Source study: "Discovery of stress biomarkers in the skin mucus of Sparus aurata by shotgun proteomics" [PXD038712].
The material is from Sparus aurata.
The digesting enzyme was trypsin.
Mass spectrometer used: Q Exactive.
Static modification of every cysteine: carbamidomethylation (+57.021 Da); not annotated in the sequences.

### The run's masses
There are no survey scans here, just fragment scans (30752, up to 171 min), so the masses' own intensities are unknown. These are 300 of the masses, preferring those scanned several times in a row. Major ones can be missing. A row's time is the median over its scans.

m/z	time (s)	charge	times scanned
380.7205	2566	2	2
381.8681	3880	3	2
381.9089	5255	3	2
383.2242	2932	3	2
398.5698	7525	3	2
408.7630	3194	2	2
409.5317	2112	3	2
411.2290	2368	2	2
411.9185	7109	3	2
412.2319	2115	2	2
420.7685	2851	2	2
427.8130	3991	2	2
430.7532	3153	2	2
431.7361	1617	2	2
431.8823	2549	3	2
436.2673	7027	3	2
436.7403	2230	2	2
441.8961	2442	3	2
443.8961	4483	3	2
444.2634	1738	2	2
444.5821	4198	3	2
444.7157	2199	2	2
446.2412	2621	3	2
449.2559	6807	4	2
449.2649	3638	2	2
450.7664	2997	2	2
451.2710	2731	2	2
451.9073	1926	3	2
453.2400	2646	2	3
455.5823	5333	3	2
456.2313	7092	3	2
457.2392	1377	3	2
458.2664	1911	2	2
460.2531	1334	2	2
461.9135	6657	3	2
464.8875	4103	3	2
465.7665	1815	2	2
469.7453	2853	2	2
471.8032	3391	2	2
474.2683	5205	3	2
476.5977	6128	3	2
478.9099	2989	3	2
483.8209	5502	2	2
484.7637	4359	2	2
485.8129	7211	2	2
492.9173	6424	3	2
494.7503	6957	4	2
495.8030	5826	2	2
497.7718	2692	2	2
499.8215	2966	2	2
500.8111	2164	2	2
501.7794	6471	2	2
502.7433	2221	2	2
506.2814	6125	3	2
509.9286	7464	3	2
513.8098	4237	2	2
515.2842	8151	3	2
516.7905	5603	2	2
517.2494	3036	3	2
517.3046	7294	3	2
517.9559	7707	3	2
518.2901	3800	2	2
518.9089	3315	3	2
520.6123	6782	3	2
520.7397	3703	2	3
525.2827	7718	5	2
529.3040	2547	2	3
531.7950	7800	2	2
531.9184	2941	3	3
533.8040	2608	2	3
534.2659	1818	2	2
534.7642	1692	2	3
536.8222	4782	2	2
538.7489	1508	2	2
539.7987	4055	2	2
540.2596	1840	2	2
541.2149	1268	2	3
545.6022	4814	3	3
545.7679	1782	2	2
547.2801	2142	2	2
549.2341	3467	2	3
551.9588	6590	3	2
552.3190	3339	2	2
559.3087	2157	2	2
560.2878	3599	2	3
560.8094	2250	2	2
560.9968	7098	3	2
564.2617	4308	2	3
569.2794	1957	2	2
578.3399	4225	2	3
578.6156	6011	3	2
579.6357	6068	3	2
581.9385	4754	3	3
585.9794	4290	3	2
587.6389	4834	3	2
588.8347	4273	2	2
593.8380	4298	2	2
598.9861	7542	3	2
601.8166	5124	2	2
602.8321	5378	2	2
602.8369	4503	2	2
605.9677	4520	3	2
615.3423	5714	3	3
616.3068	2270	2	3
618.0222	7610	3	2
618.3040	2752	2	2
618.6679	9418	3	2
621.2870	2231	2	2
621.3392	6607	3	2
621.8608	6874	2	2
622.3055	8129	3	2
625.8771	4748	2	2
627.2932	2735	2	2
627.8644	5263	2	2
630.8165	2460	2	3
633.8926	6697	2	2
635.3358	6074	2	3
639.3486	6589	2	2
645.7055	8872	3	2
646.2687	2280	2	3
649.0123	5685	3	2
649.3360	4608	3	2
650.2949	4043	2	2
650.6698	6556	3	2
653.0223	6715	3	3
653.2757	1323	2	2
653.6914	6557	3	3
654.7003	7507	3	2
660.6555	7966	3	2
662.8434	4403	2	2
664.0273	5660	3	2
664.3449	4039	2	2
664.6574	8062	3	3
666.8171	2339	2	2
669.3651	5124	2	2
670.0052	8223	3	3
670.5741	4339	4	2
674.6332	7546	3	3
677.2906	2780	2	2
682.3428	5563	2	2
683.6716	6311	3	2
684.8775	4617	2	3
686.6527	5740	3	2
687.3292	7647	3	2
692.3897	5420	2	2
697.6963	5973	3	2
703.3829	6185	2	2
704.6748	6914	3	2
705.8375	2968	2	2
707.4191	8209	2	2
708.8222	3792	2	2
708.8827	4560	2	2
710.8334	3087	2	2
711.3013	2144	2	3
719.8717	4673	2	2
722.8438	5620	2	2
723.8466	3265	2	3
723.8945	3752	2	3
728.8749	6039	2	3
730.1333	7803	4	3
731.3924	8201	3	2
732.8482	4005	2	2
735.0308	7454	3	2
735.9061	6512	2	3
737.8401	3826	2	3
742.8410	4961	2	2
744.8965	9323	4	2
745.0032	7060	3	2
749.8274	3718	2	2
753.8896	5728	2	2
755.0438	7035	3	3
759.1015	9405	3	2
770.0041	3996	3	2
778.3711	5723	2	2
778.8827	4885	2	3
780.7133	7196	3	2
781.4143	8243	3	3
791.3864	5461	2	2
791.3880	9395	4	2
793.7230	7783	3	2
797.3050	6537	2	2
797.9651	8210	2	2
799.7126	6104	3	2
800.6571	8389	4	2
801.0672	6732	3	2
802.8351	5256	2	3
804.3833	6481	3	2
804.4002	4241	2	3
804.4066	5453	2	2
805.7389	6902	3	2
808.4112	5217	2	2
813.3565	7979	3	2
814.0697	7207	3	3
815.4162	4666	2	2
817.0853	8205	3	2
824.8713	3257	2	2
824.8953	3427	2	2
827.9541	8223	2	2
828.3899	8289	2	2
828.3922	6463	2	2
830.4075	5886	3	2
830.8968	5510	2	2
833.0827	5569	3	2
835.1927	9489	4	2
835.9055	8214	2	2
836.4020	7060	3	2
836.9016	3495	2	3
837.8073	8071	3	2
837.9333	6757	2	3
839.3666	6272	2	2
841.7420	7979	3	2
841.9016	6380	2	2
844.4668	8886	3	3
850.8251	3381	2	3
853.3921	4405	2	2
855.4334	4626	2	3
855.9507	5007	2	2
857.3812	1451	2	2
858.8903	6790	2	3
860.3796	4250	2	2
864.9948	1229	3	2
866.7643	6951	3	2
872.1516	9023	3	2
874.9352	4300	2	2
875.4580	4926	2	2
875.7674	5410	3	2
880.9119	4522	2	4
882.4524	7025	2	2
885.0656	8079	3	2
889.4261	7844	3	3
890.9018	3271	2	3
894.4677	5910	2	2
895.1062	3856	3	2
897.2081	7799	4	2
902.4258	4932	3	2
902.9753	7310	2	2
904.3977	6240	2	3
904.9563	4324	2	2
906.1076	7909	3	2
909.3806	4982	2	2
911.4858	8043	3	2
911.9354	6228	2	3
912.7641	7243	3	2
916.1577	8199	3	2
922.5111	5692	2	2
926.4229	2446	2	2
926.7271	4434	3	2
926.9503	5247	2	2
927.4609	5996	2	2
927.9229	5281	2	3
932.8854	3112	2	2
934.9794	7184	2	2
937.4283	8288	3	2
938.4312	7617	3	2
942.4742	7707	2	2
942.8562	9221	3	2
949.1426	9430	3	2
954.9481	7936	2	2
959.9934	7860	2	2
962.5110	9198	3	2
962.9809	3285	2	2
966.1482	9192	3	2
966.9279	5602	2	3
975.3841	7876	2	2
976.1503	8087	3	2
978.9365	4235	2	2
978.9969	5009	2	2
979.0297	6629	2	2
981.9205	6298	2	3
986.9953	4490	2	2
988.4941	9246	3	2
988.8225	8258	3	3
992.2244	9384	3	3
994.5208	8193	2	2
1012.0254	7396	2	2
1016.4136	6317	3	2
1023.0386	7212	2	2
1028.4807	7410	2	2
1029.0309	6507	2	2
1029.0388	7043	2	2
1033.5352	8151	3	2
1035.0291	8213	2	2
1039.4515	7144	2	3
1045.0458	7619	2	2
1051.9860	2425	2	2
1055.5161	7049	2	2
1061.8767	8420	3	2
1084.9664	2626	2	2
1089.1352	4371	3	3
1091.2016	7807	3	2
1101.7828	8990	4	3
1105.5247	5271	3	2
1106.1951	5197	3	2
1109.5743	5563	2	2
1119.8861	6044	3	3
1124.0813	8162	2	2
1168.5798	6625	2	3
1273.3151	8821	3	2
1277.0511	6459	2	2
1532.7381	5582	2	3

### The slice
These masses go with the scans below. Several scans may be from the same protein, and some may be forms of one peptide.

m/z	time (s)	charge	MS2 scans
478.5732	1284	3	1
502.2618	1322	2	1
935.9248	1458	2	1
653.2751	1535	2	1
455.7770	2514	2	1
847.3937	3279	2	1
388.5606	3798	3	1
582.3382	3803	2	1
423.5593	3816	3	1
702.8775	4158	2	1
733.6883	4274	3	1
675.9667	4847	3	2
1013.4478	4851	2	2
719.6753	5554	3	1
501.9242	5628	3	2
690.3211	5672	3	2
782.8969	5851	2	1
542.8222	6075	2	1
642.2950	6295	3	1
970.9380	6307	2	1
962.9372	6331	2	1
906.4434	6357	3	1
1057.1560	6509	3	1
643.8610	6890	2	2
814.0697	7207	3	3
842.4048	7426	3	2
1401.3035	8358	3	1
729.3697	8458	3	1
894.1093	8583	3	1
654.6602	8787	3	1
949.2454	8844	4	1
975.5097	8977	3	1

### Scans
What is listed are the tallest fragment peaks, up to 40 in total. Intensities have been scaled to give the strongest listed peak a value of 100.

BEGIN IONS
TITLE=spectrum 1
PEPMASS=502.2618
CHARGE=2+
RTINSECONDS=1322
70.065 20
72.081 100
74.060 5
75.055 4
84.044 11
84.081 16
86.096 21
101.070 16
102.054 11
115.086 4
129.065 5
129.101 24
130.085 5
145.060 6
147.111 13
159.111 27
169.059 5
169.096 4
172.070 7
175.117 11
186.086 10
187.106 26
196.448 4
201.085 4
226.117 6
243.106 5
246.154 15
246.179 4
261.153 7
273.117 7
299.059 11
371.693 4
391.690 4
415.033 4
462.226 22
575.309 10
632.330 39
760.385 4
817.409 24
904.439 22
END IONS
Candidate: VSGQGLSEAR - 99%
Protein: Filamin A (flna, A0A671TL89)
Peak assignments: 72.081: Imm-V; 84.044: Imm-E-H2O; 86.096: Imm-L/I; 101.070: Imm-Q; 102.054: Imm-E; 145.060: int(SG); 159.111: a2; 169.096: b2-H2O; 175.117: y1; 186.086: int(GQ); 187.106: b2; 201.085: int(EA); 226.117: b3-H2O; 243.106: int(GQG); 246.154: y2; 273.117: int(SGQ); 371.693: y7-H2O(2+); 462.226: y4; 575.309: y5; 632.330: y6; 760.385: y7; 817.409: y8; 904.439: y9

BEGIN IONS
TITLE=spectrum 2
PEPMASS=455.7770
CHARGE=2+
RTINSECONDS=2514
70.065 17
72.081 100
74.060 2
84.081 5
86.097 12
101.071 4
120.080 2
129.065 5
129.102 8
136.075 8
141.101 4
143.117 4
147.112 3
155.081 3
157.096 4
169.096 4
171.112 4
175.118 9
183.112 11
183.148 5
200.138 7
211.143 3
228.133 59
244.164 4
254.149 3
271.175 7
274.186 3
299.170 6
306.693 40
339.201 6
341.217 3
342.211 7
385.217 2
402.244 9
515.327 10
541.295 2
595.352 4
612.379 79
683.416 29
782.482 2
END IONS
Candidate: AGVAPLQVR - 99%
Protein: Filamin A (flna, A0A671TL89)
Peak assignments: 70.065: Imm-P; 72.081: Imm-V; 86.097: Imm-L/I; 101.071: a2; 129.065: b2; 129.102: int(GV-CO); 141.101: int(AP-CO); 143.117: int(VA-CO); 157.096: int(GV); 169.096: int(AP); 171.112: int(VA); 175.118: y1; 183.148: int(PL-CO); 200.138: a3; 211.143: int(PL); 228.133: b3; 271.175: a4; 274.186: y2; 299.170: b4; 306.693: y5(2+); 339.201: int(PLQ); 341.217: int(LQV); 342.211: y6(2+); 385.217: y3-NH3; 402.244: y3; 515.327: y4; 595.352: y5-NH3; 612.379: y5; 683.416: y6; 782.482: y7

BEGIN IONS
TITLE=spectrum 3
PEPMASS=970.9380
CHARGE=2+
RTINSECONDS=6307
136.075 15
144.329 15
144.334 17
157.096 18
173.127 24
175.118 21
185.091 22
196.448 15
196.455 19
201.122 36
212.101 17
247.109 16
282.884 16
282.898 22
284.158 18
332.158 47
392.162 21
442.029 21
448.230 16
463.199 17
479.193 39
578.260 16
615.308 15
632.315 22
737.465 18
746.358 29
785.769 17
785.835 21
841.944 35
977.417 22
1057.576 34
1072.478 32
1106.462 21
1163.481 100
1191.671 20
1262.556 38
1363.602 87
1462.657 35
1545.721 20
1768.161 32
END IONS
Candidate: SPFM[Oxidation]VTVGEACNPSLCR - 99%
Protein: Filamin A (flna, A0A671TL89)
Peak assignments: 157.096: a2; 173.127: int(VT-CO); 175.118: y1; 185.091: b2; 201.122: int(VT); 212.101: int(NP); 247.109: int(M[Oxidation]V); 332.158: b3; 392.162: int(PFM[Oxidation]); 448.230: y3; 479.193: b4; 578.260: b5; 615.308: b6-CH4SO; 632.315: y5; 746.358: y6; 977.417: y8; 1106.462: y9; 1163.481: y10; 1262.556: y11; 1363.602: y12; 1462.657: y13

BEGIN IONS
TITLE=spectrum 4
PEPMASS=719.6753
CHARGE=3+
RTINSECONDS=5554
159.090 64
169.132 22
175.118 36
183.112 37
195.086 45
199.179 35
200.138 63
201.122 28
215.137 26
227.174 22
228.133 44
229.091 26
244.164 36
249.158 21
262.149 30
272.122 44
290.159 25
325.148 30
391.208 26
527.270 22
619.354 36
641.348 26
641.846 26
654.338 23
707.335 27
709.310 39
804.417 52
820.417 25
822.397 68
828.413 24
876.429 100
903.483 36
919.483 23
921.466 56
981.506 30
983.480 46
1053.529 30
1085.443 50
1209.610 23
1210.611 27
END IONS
Candidate: HGLTPLLSACYENHVSCAK - 60%; else something else - 40%
Protein: Myotrophin (MTPN, A0A671WRJ5), if the peptide is right
Peak assignments: 195.086: b2; 200.138: y2-H2O; 201.122: y2-NH3; 290.159: b3-H2O; 391.208: b4-H2O; 619.354: b6

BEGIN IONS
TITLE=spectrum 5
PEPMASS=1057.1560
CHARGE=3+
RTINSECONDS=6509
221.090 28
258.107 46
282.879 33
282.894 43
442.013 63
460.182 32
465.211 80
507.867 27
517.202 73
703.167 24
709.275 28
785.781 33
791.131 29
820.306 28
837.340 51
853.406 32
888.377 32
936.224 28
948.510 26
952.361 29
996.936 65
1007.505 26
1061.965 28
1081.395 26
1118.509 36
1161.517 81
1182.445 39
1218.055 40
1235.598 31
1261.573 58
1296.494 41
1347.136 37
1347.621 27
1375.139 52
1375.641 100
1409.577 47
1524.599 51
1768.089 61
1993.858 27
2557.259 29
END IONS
Candidate: EAGYGGLSLSIEGPSKVDINTEDQEDGTCK - 99%
Protein: Filamin A (flna, A0A671TL89)
Peak assignments: 221.090: int(GY); 258.107: b3; 460.182: b5-H2O; 465.211: y4; 517.202: b6-H2O; 709.275: y6; 820.306: y7-NH3; 837.340: y7; 952.361: y8; 996.936: y18(2+); 1081.395: y9; 1161.517: y21(2+); 1182.445: y10; 1218.055: y22(2+); 1261.573: y23(2+); 1296.494: y11; 1375.139: y26(2+); 1375.641: y26(2+) 13C; 1409.577: y12; 1524.599: y13

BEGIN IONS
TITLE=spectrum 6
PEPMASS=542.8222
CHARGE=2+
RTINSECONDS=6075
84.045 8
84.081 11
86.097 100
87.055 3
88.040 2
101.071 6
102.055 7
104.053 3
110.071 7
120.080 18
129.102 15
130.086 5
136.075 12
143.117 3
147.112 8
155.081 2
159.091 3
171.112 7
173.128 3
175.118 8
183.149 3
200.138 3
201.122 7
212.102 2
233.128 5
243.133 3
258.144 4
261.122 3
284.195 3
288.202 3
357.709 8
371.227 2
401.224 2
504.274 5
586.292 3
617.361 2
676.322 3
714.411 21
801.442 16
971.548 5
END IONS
Candidate: LGISPLSELR - 99%
Protein: Tpd52 like 1 (TPD52L1, A0A671WYF9)
Peak assignments: 84.045: Imm-E-H2O; 86.097: Imm-L/I; 102.055: Imm-E; 143.117: a2; 171.112: b2; 173.128: int(IS-CO); 175.118: y1; 201.122: int(IS); 243.133: int(EL); 258.144: int(GIS); 284.195: b3; 288.202: y2; 357.709: y6(2+); 371.227: b4; 401.224: y7(2+); 504.274: y4; 617.361: y5; 714.411: y6; 801.442: y7; 971.548: y9

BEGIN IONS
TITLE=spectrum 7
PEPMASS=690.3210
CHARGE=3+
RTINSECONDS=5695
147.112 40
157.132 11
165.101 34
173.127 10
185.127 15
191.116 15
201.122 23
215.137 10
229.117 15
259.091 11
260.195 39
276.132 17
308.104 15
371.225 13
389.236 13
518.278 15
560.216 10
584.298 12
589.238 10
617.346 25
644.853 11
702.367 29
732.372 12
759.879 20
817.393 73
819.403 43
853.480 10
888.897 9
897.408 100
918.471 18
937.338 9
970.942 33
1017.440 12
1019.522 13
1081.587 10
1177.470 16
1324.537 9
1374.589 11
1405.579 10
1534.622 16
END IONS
Candidate: GAFCDDDRITVSDVEEIK - 99%
Protein: Inositol-1-monophosphatase (LOC115570187, A0A671WGG2)
Peak assignments: 147.112: y1; 173.127: int(TV-CO); 201.122: int(TV); 215.137: int(IT); 229.117: int(VE); 259.091: int(EE); 260.195: y2; 276.132: b3; 308.104: int(FC); 371.225: y3-H2O; 389.236: y3; 518.278: y4; 617.346: y5; 644.853: y11(2+); 702.367: y12(2+); 732.372: y6; 759.879: y13(2+); 817.393: y14(2+); 819.403: y7; 888.897: y15-NH3(2+); 897.408: y15(2+); 918.471: y8; 937.338: b8; 970.942: y16(2+); 1019.522: y9

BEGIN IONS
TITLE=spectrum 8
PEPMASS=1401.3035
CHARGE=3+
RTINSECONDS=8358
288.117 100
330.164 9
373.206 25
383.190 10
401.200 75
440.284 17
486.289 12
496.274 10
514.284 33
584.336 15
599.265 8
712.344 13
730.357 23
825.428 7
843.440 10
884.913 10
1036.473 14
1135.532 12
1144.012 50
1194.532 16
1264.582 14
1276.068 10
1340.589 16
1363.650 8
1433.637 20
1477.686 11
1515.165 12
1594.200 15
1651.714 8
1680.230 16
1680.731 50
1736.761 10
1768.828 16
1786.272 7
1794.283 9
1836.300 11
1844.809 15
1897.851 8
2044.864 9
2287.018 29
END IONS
Candidate: TDALITDLGDGTYSVEYTPYEEGPHNVEVCYEGSPVPK - 99%
Protein: Filamin A (flna, A0A671TL89)
Peak assignments: 288.117: b3; 330.164: int(ITD); 373.206: a4; 383.190: b4-H2O; 401.200: b4; 440.284: y4; 486.289: a5; 496.274: b5-H2O; 514.284: b5; 584.336: y6; 712.344: b7-H2O; 730.357: b7; 825.428: b8-H2O; 843.440: b8; 884.913: y16(2+); 1036.473: y9; 1135.532: y10; 1144.012: y20(2+); 1194.532: y21(2+); 1264.582: y11; 1276.068: y22(2+); 1340.589: y23(2+); 1363.650: y12; 1433.637: y25(2+); 1477.686: y13; 1515.165: y26(2+); 1594.200: y28(2+); 1651.714: y29(2+); 1680.230: y30(2+); 1680.731: y30(2+) 13C; 1736.761: y31(2+); 1768.828: y16; 1794.283: y32(2+); 1836.300: y33-NH3(2+); 1844.809: y33(2+); 1897.851: y17; 2287.018: y20

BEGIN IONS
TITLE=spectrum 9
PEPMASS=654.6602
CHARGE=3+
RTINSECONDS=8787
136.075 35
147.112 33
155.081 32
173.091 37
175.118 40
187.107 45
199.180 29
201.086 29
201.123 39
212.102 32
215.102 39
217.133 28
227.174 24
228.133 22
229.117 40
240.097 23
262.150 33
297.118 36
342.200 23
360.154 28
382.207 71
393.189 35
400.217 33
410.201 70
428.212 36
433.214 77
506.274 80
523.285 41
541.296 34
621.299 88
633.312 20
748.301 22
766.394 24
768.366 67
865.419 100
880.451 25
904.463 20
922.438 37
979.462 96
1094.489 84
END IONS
Candidate: EAGGILLDVDGGPFDLMSR - 99%
Protein: Inositol-1-monophosphatase (LOC115570187, A0A671WGG2)
Peak assignments: 155.081: int(GP); 173.091: a2; 175.118: y1; 187.107: int(DV-CO); 199.180: int(IL-CO); 201.086: b2; 201.123: int(LD-CO); 212.102: int(GGP); 215.102: int(DV); 227.174: int(IL); 228.133: int(GGI); 229.117: int(LD); 240.097: b3-H2O; 262.150: y2; 297.118: b4-H2O; 342.200: int(LLD); 360.154: int(PFD); 393.189: y3; 400.217: a5; 410.201: b5-H2O; 428.212: b5; 433.214: y7(2+); 506.274: y4; 523.285: b6-H2O; 541.296: b6; 621.299: y5; 768.366: y6; 865.419: y7; 922.438: y8; 979.462: y9; 1094.489: y10

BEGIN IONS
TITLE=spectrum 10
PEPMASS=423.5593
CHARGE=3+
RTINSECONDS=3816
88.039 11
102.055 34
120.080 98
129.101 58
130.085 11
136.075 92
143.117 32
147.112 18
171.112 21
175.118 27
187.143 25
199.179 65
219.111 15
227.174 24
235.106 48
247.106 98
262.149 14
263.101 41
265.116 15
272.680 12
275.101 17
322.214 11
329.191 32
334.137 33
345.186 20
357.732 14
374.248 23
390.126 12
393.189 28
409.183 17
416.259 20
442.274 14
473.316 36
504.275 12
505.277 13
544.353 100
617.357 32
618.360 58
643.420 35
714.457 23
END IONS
Candidate: EYDFAVAVARK - 99%
Protein: Inositol-1-monophosphatase (LOC115570187, A0A671WGG2)
Peak assignments: 88.039: Imm-D; 102.055: a1; 120.080: Imm-F; 129.101: y1-H2O; 130.085: y1-NH3; 136.075: Imm-Y; 143.117: int(AV-CO); 147.112: y1; 171.112: int(AV); 219.111: int(FA); 235.106: int(DF-CO); 263.101: int(DF); 265.116: a2; 272.680: y5(2+); 275.101: b2-H2O; 322.214: y6(2+); 334.137: int(DFA); 357.732: y7(2+); 374.248: y3; 390.126: b3-H2O; 473.316: y4; 544.353: y5; 643.420: y6; 714.457: y7

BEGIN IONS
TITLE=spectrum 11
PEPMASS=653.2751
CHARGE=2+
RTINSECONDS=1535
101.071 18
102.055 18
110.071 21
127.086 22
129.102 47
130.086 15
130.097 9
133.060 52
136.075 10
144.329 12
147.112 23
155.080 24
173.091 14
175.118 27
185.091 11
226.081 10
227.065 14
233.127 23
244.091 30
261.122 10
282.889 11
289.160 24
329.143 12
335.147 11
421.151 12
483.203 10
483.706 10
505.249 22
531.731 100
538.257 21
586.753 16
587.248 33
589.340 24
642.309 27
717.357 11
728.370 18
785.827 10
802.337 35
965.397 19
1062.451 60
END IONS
Candidate: DQPYCHAVCR - 99%
Protein: non-specific serine/threonine protein kinase (zmp:0000000881, A0A671Y3S1)
Peak assignments: 101.071: Imm-Q; 110.071: Imm-H; 136.075: Imm-Y; 175.118: y1; 226.081: b2-H2O; 227.065: b2-NH3; 233.127: int(PY-CO); 244.091: b2; 261.122: int(PY); 335.147: y2; 421.151: int(PYC); 483.203: y7(2+); 483.706: y7(2+) 13C; 505.249: y4; 531.731: y8(2+); 587.248: y9-NH3(2+); 642.309: y5; 802.337: y6; 965.397: y7; 1062.451: y8

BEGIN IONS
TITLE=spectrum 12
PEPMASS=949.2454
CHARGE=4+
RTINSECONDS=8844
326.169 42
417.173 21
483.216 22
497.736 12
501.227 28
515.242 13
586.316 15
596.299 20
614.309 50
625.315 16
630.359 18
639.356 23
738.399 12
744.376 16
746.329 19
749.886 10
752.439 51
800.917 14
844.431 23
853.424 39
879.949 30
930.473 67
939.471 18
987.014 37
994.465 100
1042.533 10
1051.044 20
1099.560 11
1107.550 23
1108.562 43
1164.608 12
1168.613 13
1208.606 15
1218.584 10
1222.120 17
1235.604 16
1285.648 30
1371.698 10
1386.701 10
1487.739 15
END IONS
Candidate: VGSAADIPLDIGELDLNQLTASLTTPSGREEPCLLK - 90%
Protein: Filamin A (flna, A0A671TL89)
Peak assignments: 326.169: int(DIP); 483.216: b6-H2O; 501.227: b6; 586.316: a7; 596.299: b7-H2O; 614.309: b7; 625.315: int(PLDIGE); 630.359: y5; 744.376: y13(2+); 800.917: y14(2+); 844.431: y15(2+); 879.949: y16(2+); 930.473: y17(2+); 939.471: b10; 987.014: y18(2+); 1042.533: y19-NH3(2+); 1051.044: y19(2+); 1099.560: y20-NH3(2+); 1164.608: y21(2+); 1222.120: y22(2+); 1285.648: y11; 1371.698: y25(2+); 1386.701: y12; 1487.739: y13

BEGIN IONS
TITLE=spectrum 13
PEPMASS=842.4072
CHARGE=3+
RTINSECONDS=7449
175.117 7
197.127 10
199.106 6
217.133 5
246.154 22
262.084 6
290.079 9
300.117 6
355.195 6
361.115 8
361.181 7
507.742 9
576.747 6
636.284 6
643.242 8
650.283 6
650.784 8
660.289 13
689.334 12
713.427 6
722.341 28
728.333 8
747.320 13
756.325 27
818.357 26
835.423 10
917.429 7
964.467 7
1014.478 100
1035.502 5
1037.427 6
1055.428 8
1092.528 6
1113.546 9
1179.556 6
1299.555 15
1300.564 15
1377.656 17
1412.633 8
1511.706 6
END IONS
Candidate: FNDEHIPDSPFIVPVASPSDDAR - 99%
Protein: Filamin A (flna, A0A671TL89)
Peak assignments: 175.117: y1; 197.127: int(VP); 246.154: y2; 300.117: int(PDS); 355.195: int(PVAS); 361.181: y3; 507.742: y10(2+); 576.747: b10(2+); 643.242: b5; 650.283: b11(2+); 650.784: b11(2+) 13C; 660.289: y6; 728.333: a6; 747.320: y7; 756.325: b6; 818.357: y8; 917.429: y9; 1014.478: y10; 1037.427: b9-H2O; 1055.428: b9; 1113.546: y11; 1299.555: b11; 1300.564: b11 13C; 1412.633: b12; 1511.706: b13

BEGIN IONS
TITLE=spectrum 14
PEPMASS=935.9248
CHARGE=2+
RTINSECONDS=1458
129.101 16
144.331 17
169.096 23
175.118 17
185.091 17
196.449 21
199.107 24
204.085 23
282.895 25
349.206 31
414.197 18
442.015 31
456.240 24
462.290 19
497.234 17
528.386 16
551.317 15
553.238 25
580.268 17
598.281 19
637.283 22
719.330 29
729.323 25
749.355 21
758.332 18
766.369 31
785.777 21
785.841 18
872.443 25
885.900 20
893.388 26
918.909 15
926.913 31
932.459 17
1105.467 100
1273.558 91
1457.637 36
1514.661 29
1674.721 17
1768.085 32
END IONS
Candidate: TPASGPSPAPDSSPSTGSDR - 90%
Protein: E3 ubiquitin-protein ligase (itchb, A0A671YYA1)
Peak assignments: 169.096: int(PA); 175.118: y1; 185.091: int(PS); 199.107: b2; 414.197: b5; 497.234: int(PASGPS); 553.238: y11(2+); 580.268: b7-H2O; 598.281: b7; 637.283: y13(2+); 719.330: y7; 729.323: y15(2+); 766.369: b9; 893.388: y9; 926.913: prec-H2O(2+); 1105.467: y11; 1273.558: y13; 1457.637: y15; 1514.661: y16

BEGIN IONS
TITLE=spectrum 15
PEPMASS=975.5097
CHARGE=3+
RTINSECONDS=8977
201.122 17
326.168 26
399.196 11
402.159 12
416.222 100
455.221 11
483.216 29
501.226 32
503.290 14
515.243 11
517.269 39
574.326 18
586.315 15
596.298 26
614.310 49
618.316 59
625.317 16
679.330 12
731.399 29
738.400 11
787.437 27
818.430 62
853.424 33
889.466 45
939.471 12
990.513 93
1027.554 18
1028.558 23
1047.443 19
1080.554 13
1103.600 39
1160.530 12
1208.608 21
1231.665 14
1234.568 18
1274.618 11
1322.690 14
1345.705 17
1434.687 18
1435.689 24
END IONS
Compared with scan 12, the neutral mass is about 869.45 Da lighter. Shared peaks include scan 12's b6, b7 and b10.
Candidate: VGSAADIPLDIGELDLNQLTASLTTPSGR - 90%
Protein: Filamin A (flna, A0A671TL89)
Peak assignments: 201.122: int(SL); 326.168: int(DIP); 399.196: y4-NH3; 416.222: y4; 483.216: b6-H2O; 501.226: b6; 517.269: y5; 586.315: a7; 596.298: b7-H2O; 614.310: b7; 618.316: y6; 625.317: int(PLDIGE); 731.399: y7; 818.430: y8; 889.466: y9; 939.471: b10; 990.513: y10; 1103.600: y11; 1231.665: y12; 1345.705: y13
Another precursor seems to contribute: CSRDELGASAILTISLDNSMGGVATQVR, 3+, precursor 974.49. Ions: 503.290: y4; 574.326: y5; 787.437: y8; 1047.443: b10; 1160.530: b11; 1234.568: y12; 1434.687: y14

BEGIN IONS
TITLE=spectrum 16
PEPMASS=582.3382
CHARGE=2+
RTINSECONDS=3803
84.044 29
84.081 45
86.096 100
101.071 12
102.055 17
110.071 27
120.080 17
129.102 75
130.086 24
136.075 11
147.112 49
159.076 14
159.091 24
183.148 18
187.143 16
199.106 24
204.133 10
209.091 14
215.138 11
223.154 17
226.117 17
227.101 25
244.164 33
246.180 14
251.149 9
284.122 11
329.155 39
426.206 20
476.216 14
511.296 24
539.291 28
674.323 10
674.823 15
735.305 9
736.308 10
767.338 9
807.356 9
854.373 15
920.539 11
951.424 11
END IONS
Candidate: DKGEYILVVK - 90%
Protein: Filamin A (flna, A0A671TL89)
Peak assignments: 84.044: Imm-E-H2O; 84.081: Imm-K-NH3; 86.096: Imm-L/I; 102.055: Imm-E; 129.102: y1-H2O; 130.086: y1-NH3; 136.075: Imm-Y; 147.112: y1; 226.117: b2-H2O; 227.101: b2-NH3; 246.180: y2; 284.122: b3-NH3; 920.539: y8
Another precursor seems to contribute: RGDPIPEGWGCDAQGK, 3+, precursor 581.60. Ions: 204.133: y2; 329.155: b3; 426.206: b4; 539.291: b5; 735.305: y7

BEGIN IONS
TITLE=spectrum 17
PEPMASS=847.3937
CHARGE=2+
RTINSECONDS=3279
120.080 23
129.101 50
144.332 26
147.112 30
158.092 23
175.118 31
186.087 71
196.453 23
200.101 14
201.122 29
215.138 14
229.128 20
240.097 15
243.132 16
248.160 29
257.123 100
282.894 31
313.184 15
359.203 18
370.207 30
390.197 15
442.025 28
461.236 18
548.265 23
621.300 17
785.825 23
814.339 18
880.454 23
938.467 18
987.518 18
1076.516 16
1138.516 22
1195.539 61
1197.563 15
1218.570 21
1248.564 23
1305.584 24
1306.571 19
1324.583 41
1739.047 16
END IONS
Candidate: NAAIEGPSTTMTQNMK - 90%
Protein: Phosphatidylinositol-4-phosphate 5-kinase, type I, alpha, a (LOC115579165, A0A671VZU5)
Peak assignments: 129.101: y1-H2O; 147.112: y1; 158.092: a2; 186.087: b2; 215.138: int(IE-CO); 229.128: a3; 240.097: b3-NH3; 243.132: int(IE); 257.123: b3; 370.207: b4; 621.300: y5; 1138.516: y10; 1195.539: y11; 1306.571: y12-H2O; 1324.583: y12

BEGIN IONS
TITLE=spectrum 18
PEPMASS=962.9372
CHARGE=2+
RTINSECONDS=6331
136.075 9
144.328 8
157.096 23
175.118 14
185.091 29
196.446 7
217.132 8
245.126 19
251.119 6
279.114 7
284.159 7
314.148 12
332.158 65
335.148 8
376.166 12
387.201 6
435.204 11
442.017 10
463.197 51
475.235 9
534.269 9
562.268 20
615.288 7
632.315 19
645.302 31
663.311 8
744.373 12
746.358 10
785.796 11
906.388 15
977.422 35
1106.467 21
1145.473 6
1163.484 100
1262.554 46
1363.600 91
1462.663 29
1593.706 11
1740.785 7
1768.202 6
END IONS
Relative to scan 3, this peptide measures about 16.00 Da lighter. Recurring here: that scan's y5, y6, y8, y9, y10, y11, y12 and y13. Shifted by that mass: that scan's b4 to 463.197, b5 to 562.268.
Candidate: SPFMVTVGEACNPSLCR - 99%
Protein: Filamin A (flna, A0A671TL89)
Peak assignments: 157.096: a2; 175.118: y1; 185.091: b2; 217.132: int(PF-CO); 245.126: int(PF); 251.119: int(FM-CO); 279.114: int(FM); 314.148: b3-H2O; 332.158: b3; 335.148: y2; 376.166: int(PFM); 435.204: a4; 463.197: b4; 475.235: int(PFMV); 534.269: a5; 562.268: b5; 615.288: y5-NH3; 632.315: y5; 645.302: b6-H2O; 663.311: b6; 744.373: b7-H2O; 746.358: y6; 906.388: y7; 977.422: y8; 1106.467: y9; 1145.473: y10-H2O; 1163.484: y10; 1262.554: y11; 1363.600: y12; 1462.663: y13; 1593.706: y14; 1740.785: y15

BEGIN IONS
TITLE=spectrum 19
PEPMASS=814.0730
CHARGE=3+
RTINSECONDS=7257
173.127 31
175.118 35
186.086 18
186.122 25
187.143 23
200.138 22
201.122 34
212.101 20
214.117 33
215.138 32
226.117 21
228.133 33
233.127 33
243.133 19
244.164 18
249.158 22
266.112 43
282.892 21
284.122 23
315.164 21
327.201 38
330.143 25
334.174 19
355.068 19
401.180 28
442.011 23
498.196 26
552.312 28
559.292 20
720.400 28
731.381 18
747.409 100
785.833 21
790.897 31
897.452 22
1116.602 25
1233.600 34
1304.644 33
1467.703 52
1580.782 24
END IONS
Candidate: EGPYSINVLYADEEIPRSPYK - 90%
Protein: Filamin A (flna, A0A671TL89)
Peak assignments: 266.112: b3-H2O; 284.122: b3; 315.164: int(SIN); 327.201: int(INV); 747.409: y6; 790.897: y13(2+); 897.452: y15(2+); 1233.600: y10; 1304.644: y11; 1467.703: y12; 1580.782: y13

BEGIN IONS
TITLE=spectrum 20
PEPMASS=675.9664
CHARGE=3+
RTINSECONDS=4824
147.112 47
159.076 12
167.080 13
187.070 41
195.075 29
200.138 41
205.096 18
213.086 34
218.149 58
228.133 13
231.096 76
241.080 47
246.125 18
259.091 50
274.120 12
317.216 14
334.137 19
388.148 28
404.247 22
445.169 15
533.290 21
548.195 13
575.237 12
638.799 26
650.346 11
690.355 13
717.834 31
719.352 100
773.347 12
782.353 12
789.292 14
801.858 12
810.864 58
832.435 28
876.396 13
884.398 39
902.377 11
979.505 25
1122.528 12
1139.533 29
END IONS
Candidate: EEFGEGTHCFIGEESVAK - 99%
Protein: Inositol-1-monophosphatase (LOC115570187, A0A671WGG2)
Peak assignments: 147.112: y1; 159.076: int(GT); 187.070: int(GE); 200.138: y2-H2O; 205.096: int(FG); 218.149: y2; 231.096: a2; 241.080: b2-H2O; 259.091: b2; 317.216: y3; 334.137: int(EFG); 388.148: b3-H2O; 404.247: y4; 445.169: b4-H2O; 533.290: y5; 638.799: y11(2+); 717.834: y13(2+); 719.352: y7; 773.347: y14-H2O(2+); 782.353: y14(2+); 801.858: y15-H2O(2+); 810.864: y15(2+); 832.435: y8; 884.398: y16(2+); 979.505: y9; 1139.533: y10

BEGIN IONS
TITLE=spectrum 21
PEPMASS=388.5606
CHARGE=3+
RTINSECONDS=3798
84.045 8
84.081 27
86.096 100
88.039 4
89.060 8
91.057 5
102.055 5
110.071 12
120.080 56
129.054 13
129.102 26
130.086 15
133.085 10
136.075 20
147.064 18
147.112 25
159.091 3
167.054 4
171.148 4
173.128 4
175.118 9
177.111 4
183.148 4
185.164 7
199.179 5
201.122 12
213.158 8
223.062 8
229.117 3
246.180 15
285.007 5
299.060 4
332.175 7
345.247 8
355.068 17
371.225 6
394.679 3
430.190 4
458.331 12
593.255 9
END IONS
Candidate: DKGEYILVVK - 99%
Protein: Filamin A (flna, A0A671TL89)
Peak assignments: 84.045: Imm-E-H2O; 84.081: Imm-K-NH3; 86.096: Imm-L/I; 88.039: a1; 102.055: Imm-E; 129.102: y1-H2O; 130.086: y1-NH3; 136.075: Imm-Y; 147.112: y1; 173.128: y3(2+); 185.164: int(LV-CO); 213.158: int(LV); 246.180: y2; 345.247: y3; 430.190: b4; 458.331: y4; 593.255: b5

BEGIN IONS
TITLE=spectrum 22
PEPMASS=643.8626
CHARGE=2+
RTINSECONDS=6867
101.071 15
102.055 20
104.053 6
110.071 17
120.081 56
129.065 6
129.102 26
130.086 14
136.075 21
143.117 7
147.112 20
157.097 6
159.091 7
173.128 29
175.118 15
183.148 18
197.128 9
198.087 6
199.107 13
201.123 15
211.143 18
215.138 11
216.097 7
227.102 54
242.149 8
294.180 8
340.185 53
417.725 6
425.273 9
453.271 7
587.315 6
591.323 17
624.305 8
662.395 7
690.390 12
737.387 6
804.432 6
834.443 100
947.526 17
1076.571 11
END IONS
Candidate: LPELPITNFSR - 90%
Protein: Filamin A (flna, A0A671TL89)
Peak assignments: 102.055: Imm-E; 120.081: Imm-F; 175.118: y1; 183.148: a2; 197.128: int(IT-H2O); 198.087: int(TN-H2O); 199.107: int(PE-CO); 211.143: b2; 215.138: int(IT); 216.097: int(TN); 227.102: int(PE); 340.185: b3; 417.725: y7(2+); 425.273: a4; 453.271: b4; 587.315: y10(2+); 624.305: y5; 737.387: y6; 834.443: y7; 947.526: y8; 1076.571: y9

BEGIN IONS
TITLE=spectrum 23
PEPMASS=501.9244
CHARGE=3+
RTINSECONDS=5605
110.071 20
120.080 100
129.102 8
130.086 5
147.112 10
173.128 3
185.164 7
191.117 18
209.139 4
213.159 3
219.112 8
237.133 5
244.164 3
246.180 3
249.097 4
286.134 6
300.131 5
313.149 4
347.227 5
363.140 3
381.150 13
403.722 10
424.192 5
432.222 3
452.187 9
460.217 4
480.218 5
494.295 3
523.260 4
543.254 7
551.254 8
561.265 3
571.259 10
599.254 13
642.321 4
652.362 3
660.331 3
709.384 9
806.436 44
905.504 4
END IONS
Candidate: FADQHVPGSAFTVK - 99%
Protein: Filamin A (flna, A0A671TL89)
Peak assignments: 110.071: Imm-H; 120.080: Imm-F; 129.102: y1-H2O; 130.086: y1-NH3; 147.112: y1; 191.117: a2; 209.139: int(HV-CO); 219.112: b2; 237.133: int(HV); 246.180: y2; 300.131: b5(2+); 313.149: int(PGSA); 347.227: y3; 381.150: int(DQH); 403.722: y8(2+); 452.187: int(ADQH); 460.217: int(PGSAF); 480.218: int(DQHV); 494.295: y4; 561.265: int(PGSAFT); 571.259: a5; 599.254: b5; 652.362: y6; 709.384: y7; 806.436: y8; 905.504: y9

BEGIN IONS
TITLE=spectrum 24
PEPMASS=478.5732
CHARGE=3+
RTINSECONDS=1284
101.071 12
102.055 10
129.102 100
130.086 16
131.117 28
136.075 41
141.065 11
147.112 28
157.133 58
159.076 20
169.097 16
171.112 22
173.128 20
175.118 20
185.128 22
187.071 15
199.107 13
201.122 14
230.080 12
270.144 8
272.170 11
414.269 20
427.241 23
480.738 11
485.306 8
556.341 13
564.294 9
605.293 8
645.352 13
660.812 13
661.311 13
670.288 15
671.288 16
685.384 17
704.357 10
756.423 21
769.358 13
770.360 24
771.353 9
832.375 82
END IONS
Candidate: LCTVKPSTENER - 90%
Protein: Arf-GAP with coiled-coil, ANK repeat and PH domain-containing protein (ACAP1, A0A671W8P3)
Peak assignments: 102.055: Imm-E; 175.118: y1; 480.738: y8(2+); 660.812: y11(2+); 661.311: y11(2+) 13C; 832.375: y7

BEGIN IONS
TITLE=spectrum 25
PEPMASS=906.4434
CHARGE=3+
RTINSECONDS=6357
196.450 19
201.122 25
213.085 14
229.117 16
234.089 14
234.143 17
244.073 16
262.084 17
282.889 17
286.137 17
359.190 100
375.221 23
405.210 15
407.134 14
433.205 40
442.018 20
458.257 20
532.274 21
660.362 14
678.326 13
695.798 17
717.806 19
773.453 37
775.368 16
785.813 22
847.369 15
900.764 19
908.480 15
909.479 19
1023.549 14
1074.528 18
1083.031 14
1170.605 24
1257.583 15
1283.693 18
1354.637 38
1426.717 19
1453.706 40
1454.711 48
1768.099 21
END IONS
Candidate: CTYKPTMEGQHTIYVTFAGGQISK - 90%
Protein: Filamin A (flna, A0A671TL89)
Peak assignments: 234.089: a2; 234.143: y2; 244.073: b2-H2O; 262.084: b2; 407.134: b3-H2O; 458.257: y4-NH3; 660.362: y7; 717.806: b12(2+); 847.369: b14-NH3(2+); 900.764: prec-NH3(3+); 908.480: y9; 1083.031: y20(2+); 1170.605: y11; 1283.693: y12

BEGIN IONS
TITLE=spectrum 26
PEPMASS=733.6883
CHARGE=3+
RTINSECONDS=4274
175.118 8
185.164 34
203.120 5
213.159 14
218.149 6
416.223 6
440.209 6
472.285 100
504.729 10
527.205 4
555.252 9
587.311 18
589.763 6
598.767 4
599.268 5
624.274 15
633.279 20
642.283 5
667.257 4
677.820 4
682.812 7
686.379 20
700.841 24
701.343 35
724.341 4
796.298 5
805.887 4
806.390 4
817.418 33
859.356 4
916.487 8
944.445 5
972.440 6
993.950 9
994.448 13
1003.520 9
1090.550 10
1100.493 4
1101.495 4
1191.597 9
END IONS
Candidate: LVSSHSMHETSSVMVDPVTR - 99%
Protein: Filamin A (flna, A0A671TL89)
Peak assignments: 175.118: y1; 185.164: a2; 213.159: b2; 440.209: b8(2+); 472.285: y4; 504.729: b9(2+); 555.252: b10(2+); 587.311: y5; 589.763: b11-H2O(2+); 598.767: b11(2+); 599.268: b11(2+) 13C; 633.279: b12-H2O(2+); 642.283: b12(2+); 682.812: b13-H2O(2+); 686.379: y6; 724.341: b7-H2O; 817.418: y7; 916.487: y8; 993.950: y18(2+); 994.448: y18(2+) 13C; 1003.520: y9; 1090.550: y10; 1191.597: y11

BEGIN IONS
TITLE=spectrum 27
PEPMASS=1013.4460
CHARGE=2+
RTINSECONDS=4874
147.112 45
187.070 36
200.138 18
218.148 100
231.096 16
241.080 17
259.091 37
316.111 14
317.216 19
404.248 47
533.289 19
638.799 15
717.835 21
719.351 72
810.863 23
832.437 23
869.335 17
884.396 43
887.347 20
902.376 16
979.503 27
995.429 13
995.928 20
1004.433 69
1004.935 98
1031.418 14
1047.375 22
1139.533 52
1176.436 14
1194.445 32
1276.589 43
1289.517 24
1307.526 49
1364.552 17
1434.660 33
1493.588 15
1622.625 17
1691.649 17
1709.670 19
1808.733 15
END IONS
The same neutral mass as scan 20, in a different charge state. Recurring here: that scan's y7, y8, y9, y10, y11(2+), y13(2+), y15(2+) and y16(2+).
Candidate: EEFGEGTHCFIGEESVAK - 99%
Protein: Inositol-1-monophosphatase (LOC115570187, A0A671WGG2)
Peak assignments: 147.112: y1; 187.070: int(GE); 200.138: y2-H2O; 218.148: y2; 231.096: a2; 241.080: b2-H2O; 259.091: b2; 316.111: int(GEE); 317.216: y3; 404.248: y4; 533.289: y5; 638.799: y11(2+); 717.835: y13(2+); 719.351: y7; 810.863: y15(2+); 832.437: y8; 869.335: b8-H2O; 884.396: y16(2+); 887.347: b8; 979.503: y9; 1004.433: prec-H2O(2+); 1004.935: prec-NH3(2+); 1047.375: b9; 1139.533: y10; 1176.436: b10-H2O; 1194.445: b10; 1276.589: y11; 1289.517: b11-H2O; 1307.526: b11; 1364.552: b12; 1434.660: y13; 1493.588: b13; 1622.625: b14; 1691.649: b15-H2O; 1709.670: b15; 1808.733: b16

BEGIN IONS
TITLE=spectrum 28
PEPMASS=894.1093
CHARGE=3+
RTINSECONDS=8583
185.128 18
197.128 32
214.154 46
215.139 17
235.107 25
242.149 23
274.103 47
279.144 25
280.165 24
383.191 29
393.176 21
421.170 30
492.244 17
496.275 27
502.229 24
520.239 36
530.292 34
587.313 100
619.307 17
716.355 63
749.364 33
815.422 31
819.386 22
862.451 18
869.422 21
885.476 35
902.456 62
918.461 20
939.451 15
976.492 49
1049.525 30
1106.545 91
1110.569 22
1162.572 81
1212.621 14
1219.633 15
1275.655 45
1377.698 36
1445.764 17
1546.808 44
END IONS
Candidate: SADFVVEAVGDNVGTLGFSVEGPSQAK - 99%
Protein: Filamin A (flna, A0A671TL89)
Peak assignments: 197.128: int(TL-H2O); 215.139: int(TL); 235.107: int(FS); 274.103: b3; 383.191: int(VEGP); 393.176: a4; 421.170: b4; 492.244: a5; 502.229: b5-H2O; 520.239: b5; 530.292: y5; 587.313: y6; 619.307: b6; 716.355: y7; 815.422: y8; 819.386: b8; 902.456: y9; 918.461: b9; 1049.525: y10; 1106.545: y11; 1219.633: y12; 1377.698: y14

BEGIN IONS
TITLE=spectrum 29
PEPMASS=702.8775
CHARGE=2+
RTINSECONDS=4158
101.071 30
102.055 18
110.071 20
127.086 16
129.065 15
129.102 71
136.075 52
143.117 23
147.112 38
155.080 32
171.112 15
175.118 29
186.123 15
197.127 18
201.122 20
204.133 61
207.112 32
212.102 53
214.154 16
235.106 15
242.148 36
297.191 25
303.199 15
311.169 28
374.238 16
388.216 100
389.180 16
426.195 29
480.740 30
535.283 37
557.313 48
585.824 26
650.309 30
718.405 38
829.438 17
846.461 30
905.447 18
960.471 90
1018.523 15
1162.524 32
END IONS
Candidate: AYGPGLQSSGLAVGK - 99%
Protein: Filamin A (flna, A0A671TL89)
Peak assignments: 101.071: Imm-Q; 129.102: y1-H2O; 136.075: Imm-Y; 147.112: y1; 186.123: y2-H2O; 204.133: y2; 207.112: a2; 212.102: int(GPG); 235.106: b2; 242.148: int(GLA); 303.199: y3; 374.238: y4; 389.180: b4; 557.313: y12(2+); 585.824: y13(2+); 718.405: y8; 829.438: y9-NH3; 846.461: y9

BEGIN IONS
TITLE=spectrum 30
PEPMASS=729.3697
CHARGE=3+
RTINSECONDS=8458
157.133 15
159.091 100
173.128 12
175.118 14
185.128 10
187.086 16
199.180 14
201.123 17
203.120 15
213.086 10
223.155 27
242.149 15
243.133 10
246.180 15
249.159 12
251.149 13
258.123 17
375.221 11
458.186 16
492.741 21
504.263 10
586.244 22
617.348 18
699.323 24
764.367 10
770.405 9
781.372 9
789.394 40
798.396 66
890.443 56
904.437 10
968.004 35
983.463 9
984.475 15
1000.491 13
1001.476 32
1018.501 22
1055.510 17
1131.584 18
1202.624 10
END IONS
Candidate: [Acetyl]-GDKDQLVWALQTGDLEEVK - 99%
Protein: Myotrophin (MTPN, A0A671WRJ5)
Peak assignments: 157.133: int(AL-CO); 159.091: Imm-W; 185.128: int(AL); 242.149: int(QL); 243.133: int(LE); 246.180: y2; 258.123: int(WA); 375.221: y3; 458.186: b4; 492.741: b8(2+); 504.263: y4; 586.244: b5; 617.348: y5; 699.323: b6; 770.405: a7; 781.372: b7-NH3; 789.394: y7; 798.396: b7; 890.443: y8; 984.475: b8; 1000.491: y9-H2O; 1001.476: y9-NH3; 1018.501: y9; 1055.510: b9; 1131.584: y10; 1202.624: y11

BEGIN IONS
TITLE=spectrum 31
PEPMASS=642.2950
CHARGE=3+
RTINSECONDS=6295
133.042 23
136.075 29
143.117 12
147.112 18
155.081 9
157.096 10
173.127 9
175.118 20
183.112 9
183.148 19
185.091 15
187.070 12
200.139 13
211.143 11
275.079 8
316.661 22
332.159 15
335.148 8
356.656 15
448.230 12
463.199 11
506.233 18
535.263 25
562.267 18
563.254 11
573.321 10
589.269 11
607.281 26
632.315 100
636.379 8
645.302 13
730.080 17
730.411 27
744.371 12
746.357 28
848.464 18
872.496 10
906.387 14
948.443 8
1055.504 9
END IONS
The same neutral mass as scan 18, at another charge. The peaks in common include that scan's b3, b4, b5, y1, y2, y5, y6 and y7.
Candidate: SPFMVTVGEACNPSLCR - 99%
Protein: Filamin A (flna, A0A671TL89)
Peak assignments: 133.042: Imm-C(cam); 157.096: a2; 175.118: y1; 185.091: b2; 187.070: int(GE); 275.079: int(CN); 316.661: y5(2+); 332.159: b3; 335.148: y2; 448.230: y3; 463.199: b4; 535.263: y4; 562.267: b5; 632.315: y5; 645.302: b6-H2O; 744.371: b7-H2O; 746.357: y6; 906.387: y7; 948.443: b9

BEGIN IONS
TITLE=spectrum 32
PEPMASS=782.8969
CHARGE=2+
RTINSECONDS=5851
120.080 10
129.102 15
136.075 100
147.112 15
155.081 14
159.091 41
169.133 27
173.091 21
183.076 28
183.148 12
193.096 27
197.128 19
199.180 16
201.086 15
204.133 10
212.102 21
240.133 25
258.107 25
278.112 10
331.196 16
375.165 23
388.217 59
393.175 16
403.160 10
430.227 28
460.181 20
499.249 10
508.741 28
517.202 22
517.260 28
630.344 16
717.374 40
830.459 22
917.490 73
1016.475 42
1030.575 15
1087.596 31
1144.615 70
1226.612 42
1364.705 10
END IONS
Candidate: EAGYGGLSLSIEGPSK - 99%
Protein: Filamin A (flna, A0A671TL89)
Peak assignments: 129.102: y1-H2O; 136.075: Imm-Y; 147.112: y1; 155.081: int(GP); 173.091: a2; 183.076: b2-H2O; 201.086: b2; 258.107: b3; 278.112: int(GYG); 331.196: y3; 388.217: y4; 403.160: b4-H2O; 460.181: b5-H2O; 499.249: y5-H2O; 517.202: b6-H2O; 517.260: y5; 630.344: y6; 717.374: y7; 830.459: y8; 917.490: y9; 1030.575: y10; 1087.596: y11; 1144.615: y12; 1364.705: y14

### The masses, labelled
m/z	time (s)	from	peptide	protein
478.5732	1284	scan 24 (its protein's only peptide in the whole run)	LCTVKPSTENER	ACAP1 (rests on one peptide)
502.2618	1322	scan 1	VSGQGLSEAR	flna
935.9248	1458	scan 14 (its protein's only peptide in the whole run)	TPASGPSPAPDSSPSTGSDR	itchb (rests on one peptide)
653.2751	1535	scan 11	DQPYCHAVCR	non-specific serine/threonine protein kinase (A0A671Y3S1)
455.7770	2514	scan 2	AGVAPLQVR	flna
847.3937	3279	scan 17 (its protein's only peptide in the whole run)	NAAIEGPSTTMTQNMK	Phosphatidylinositol-4-phosphate 5-kinase, type I, alpha, a (A0A671VZU5) (rests on one peptide)
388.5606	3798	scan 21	DKGEYILVVK	flna
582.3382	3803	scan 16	DKGEYILVVK	flna
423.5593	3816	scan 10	EYDFAVAVARK	Inositol-1-monophosphatase (A0A671WGG2)
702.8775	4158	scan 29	AYGPGLQSSGLAVGK	flna
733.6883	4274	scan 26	LVSSHSMHETSSVMVDPVTR	flna
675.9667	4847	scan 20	EEFGEGTHCFIGEESVAK	Inositol-1-monophosphatase (A0A671WGG2)
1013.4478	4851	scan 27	EEFGEGTHCFIGEESVAK	Inositol-1-monophosphatase (A0A671WGG2)
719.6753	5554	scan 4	HGLTPLLSACYENHVSCAK (uncertain)	MTPN, if the peptide is right
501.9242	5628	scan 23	FADQHVPGSAFTVK	flna
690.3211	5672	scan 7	GAFCDDDRITVSDVEEIK	Inositol-1-monophosphatase (A0A671WGG2)
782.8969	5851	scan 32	EAGYGGLSLSIEGPSK	flna
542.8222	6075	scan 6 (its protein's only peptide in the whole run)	LGISPLSELR	TPD52L1 (rests on one peptide)
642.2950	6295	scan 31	SPFMVTVGEACNPSLCR	flna
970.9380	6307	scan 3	SPFM[Oxidation]VTVGEACNPSLCR	flna
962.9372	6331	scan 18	SPFMVTVGEACNPSLCR	flna
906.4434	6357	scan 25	CTYKPTMEGQHTIYVTFAGGQISK	flna
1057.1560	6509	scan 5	EAGYGGLSLSIEGPSKVDINTEDQEDGTCK	flna
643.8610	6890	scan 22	LPELPITNFSR	flna
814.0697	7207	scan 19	EGPYSINVLYADEEIPRSPYK	flna
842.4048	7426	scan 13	FNDEHIPDSPFIVPVASPSDDAR	flna
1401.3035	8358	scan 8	TDALITDLGDGTYSVEYTPYEEGPHNVEVCYEGSPVPK	flna
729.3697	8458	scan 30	[Acetyl]-GDKDQLVWALQTGDLEEVK	MTPN
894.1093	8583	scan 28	SADFVVEAVGDNVGTLGFSVEGPSQAK	flna
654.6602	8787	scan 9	EAGGILLDVDGGPFDLMSR	Inositol-1-monophosphatase (A0A671WGG2)
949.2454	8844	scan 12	VGSAADIPLDIGELDLNQLTASLTTPSGREEPCLLK	flna
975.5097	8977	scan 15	VGSAADIPLDIGELDLNQLTASLTTPSGR	flna

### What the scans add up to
- Scans 1, 2, 3, 5, 8, 12, 13, 15, 16, 18, 19, 21, 22, 23, 25, 26, 28, 29, 31 and 32: 17 peptides of Filamin A (flna, A0A671TL89). These scans cover residues 180-190, 444-484, 595-621, 679-693, 1238-1275, 1410-1418, 1448-1468, 1882-1917, 1969-1978, 1991-2020, 2037-2050, 2228-2250, 2438-2457 and 2537-2546 of its 2561 residues.
- Scans 7, 9, 10, 20 and 27: 4 peptides of Inositol-1-monophosphatase (LOC115570187, A0A671WGG2). These scans cover residues 9-19, 61-78, 141-158 and 233-251 of its 284 residues.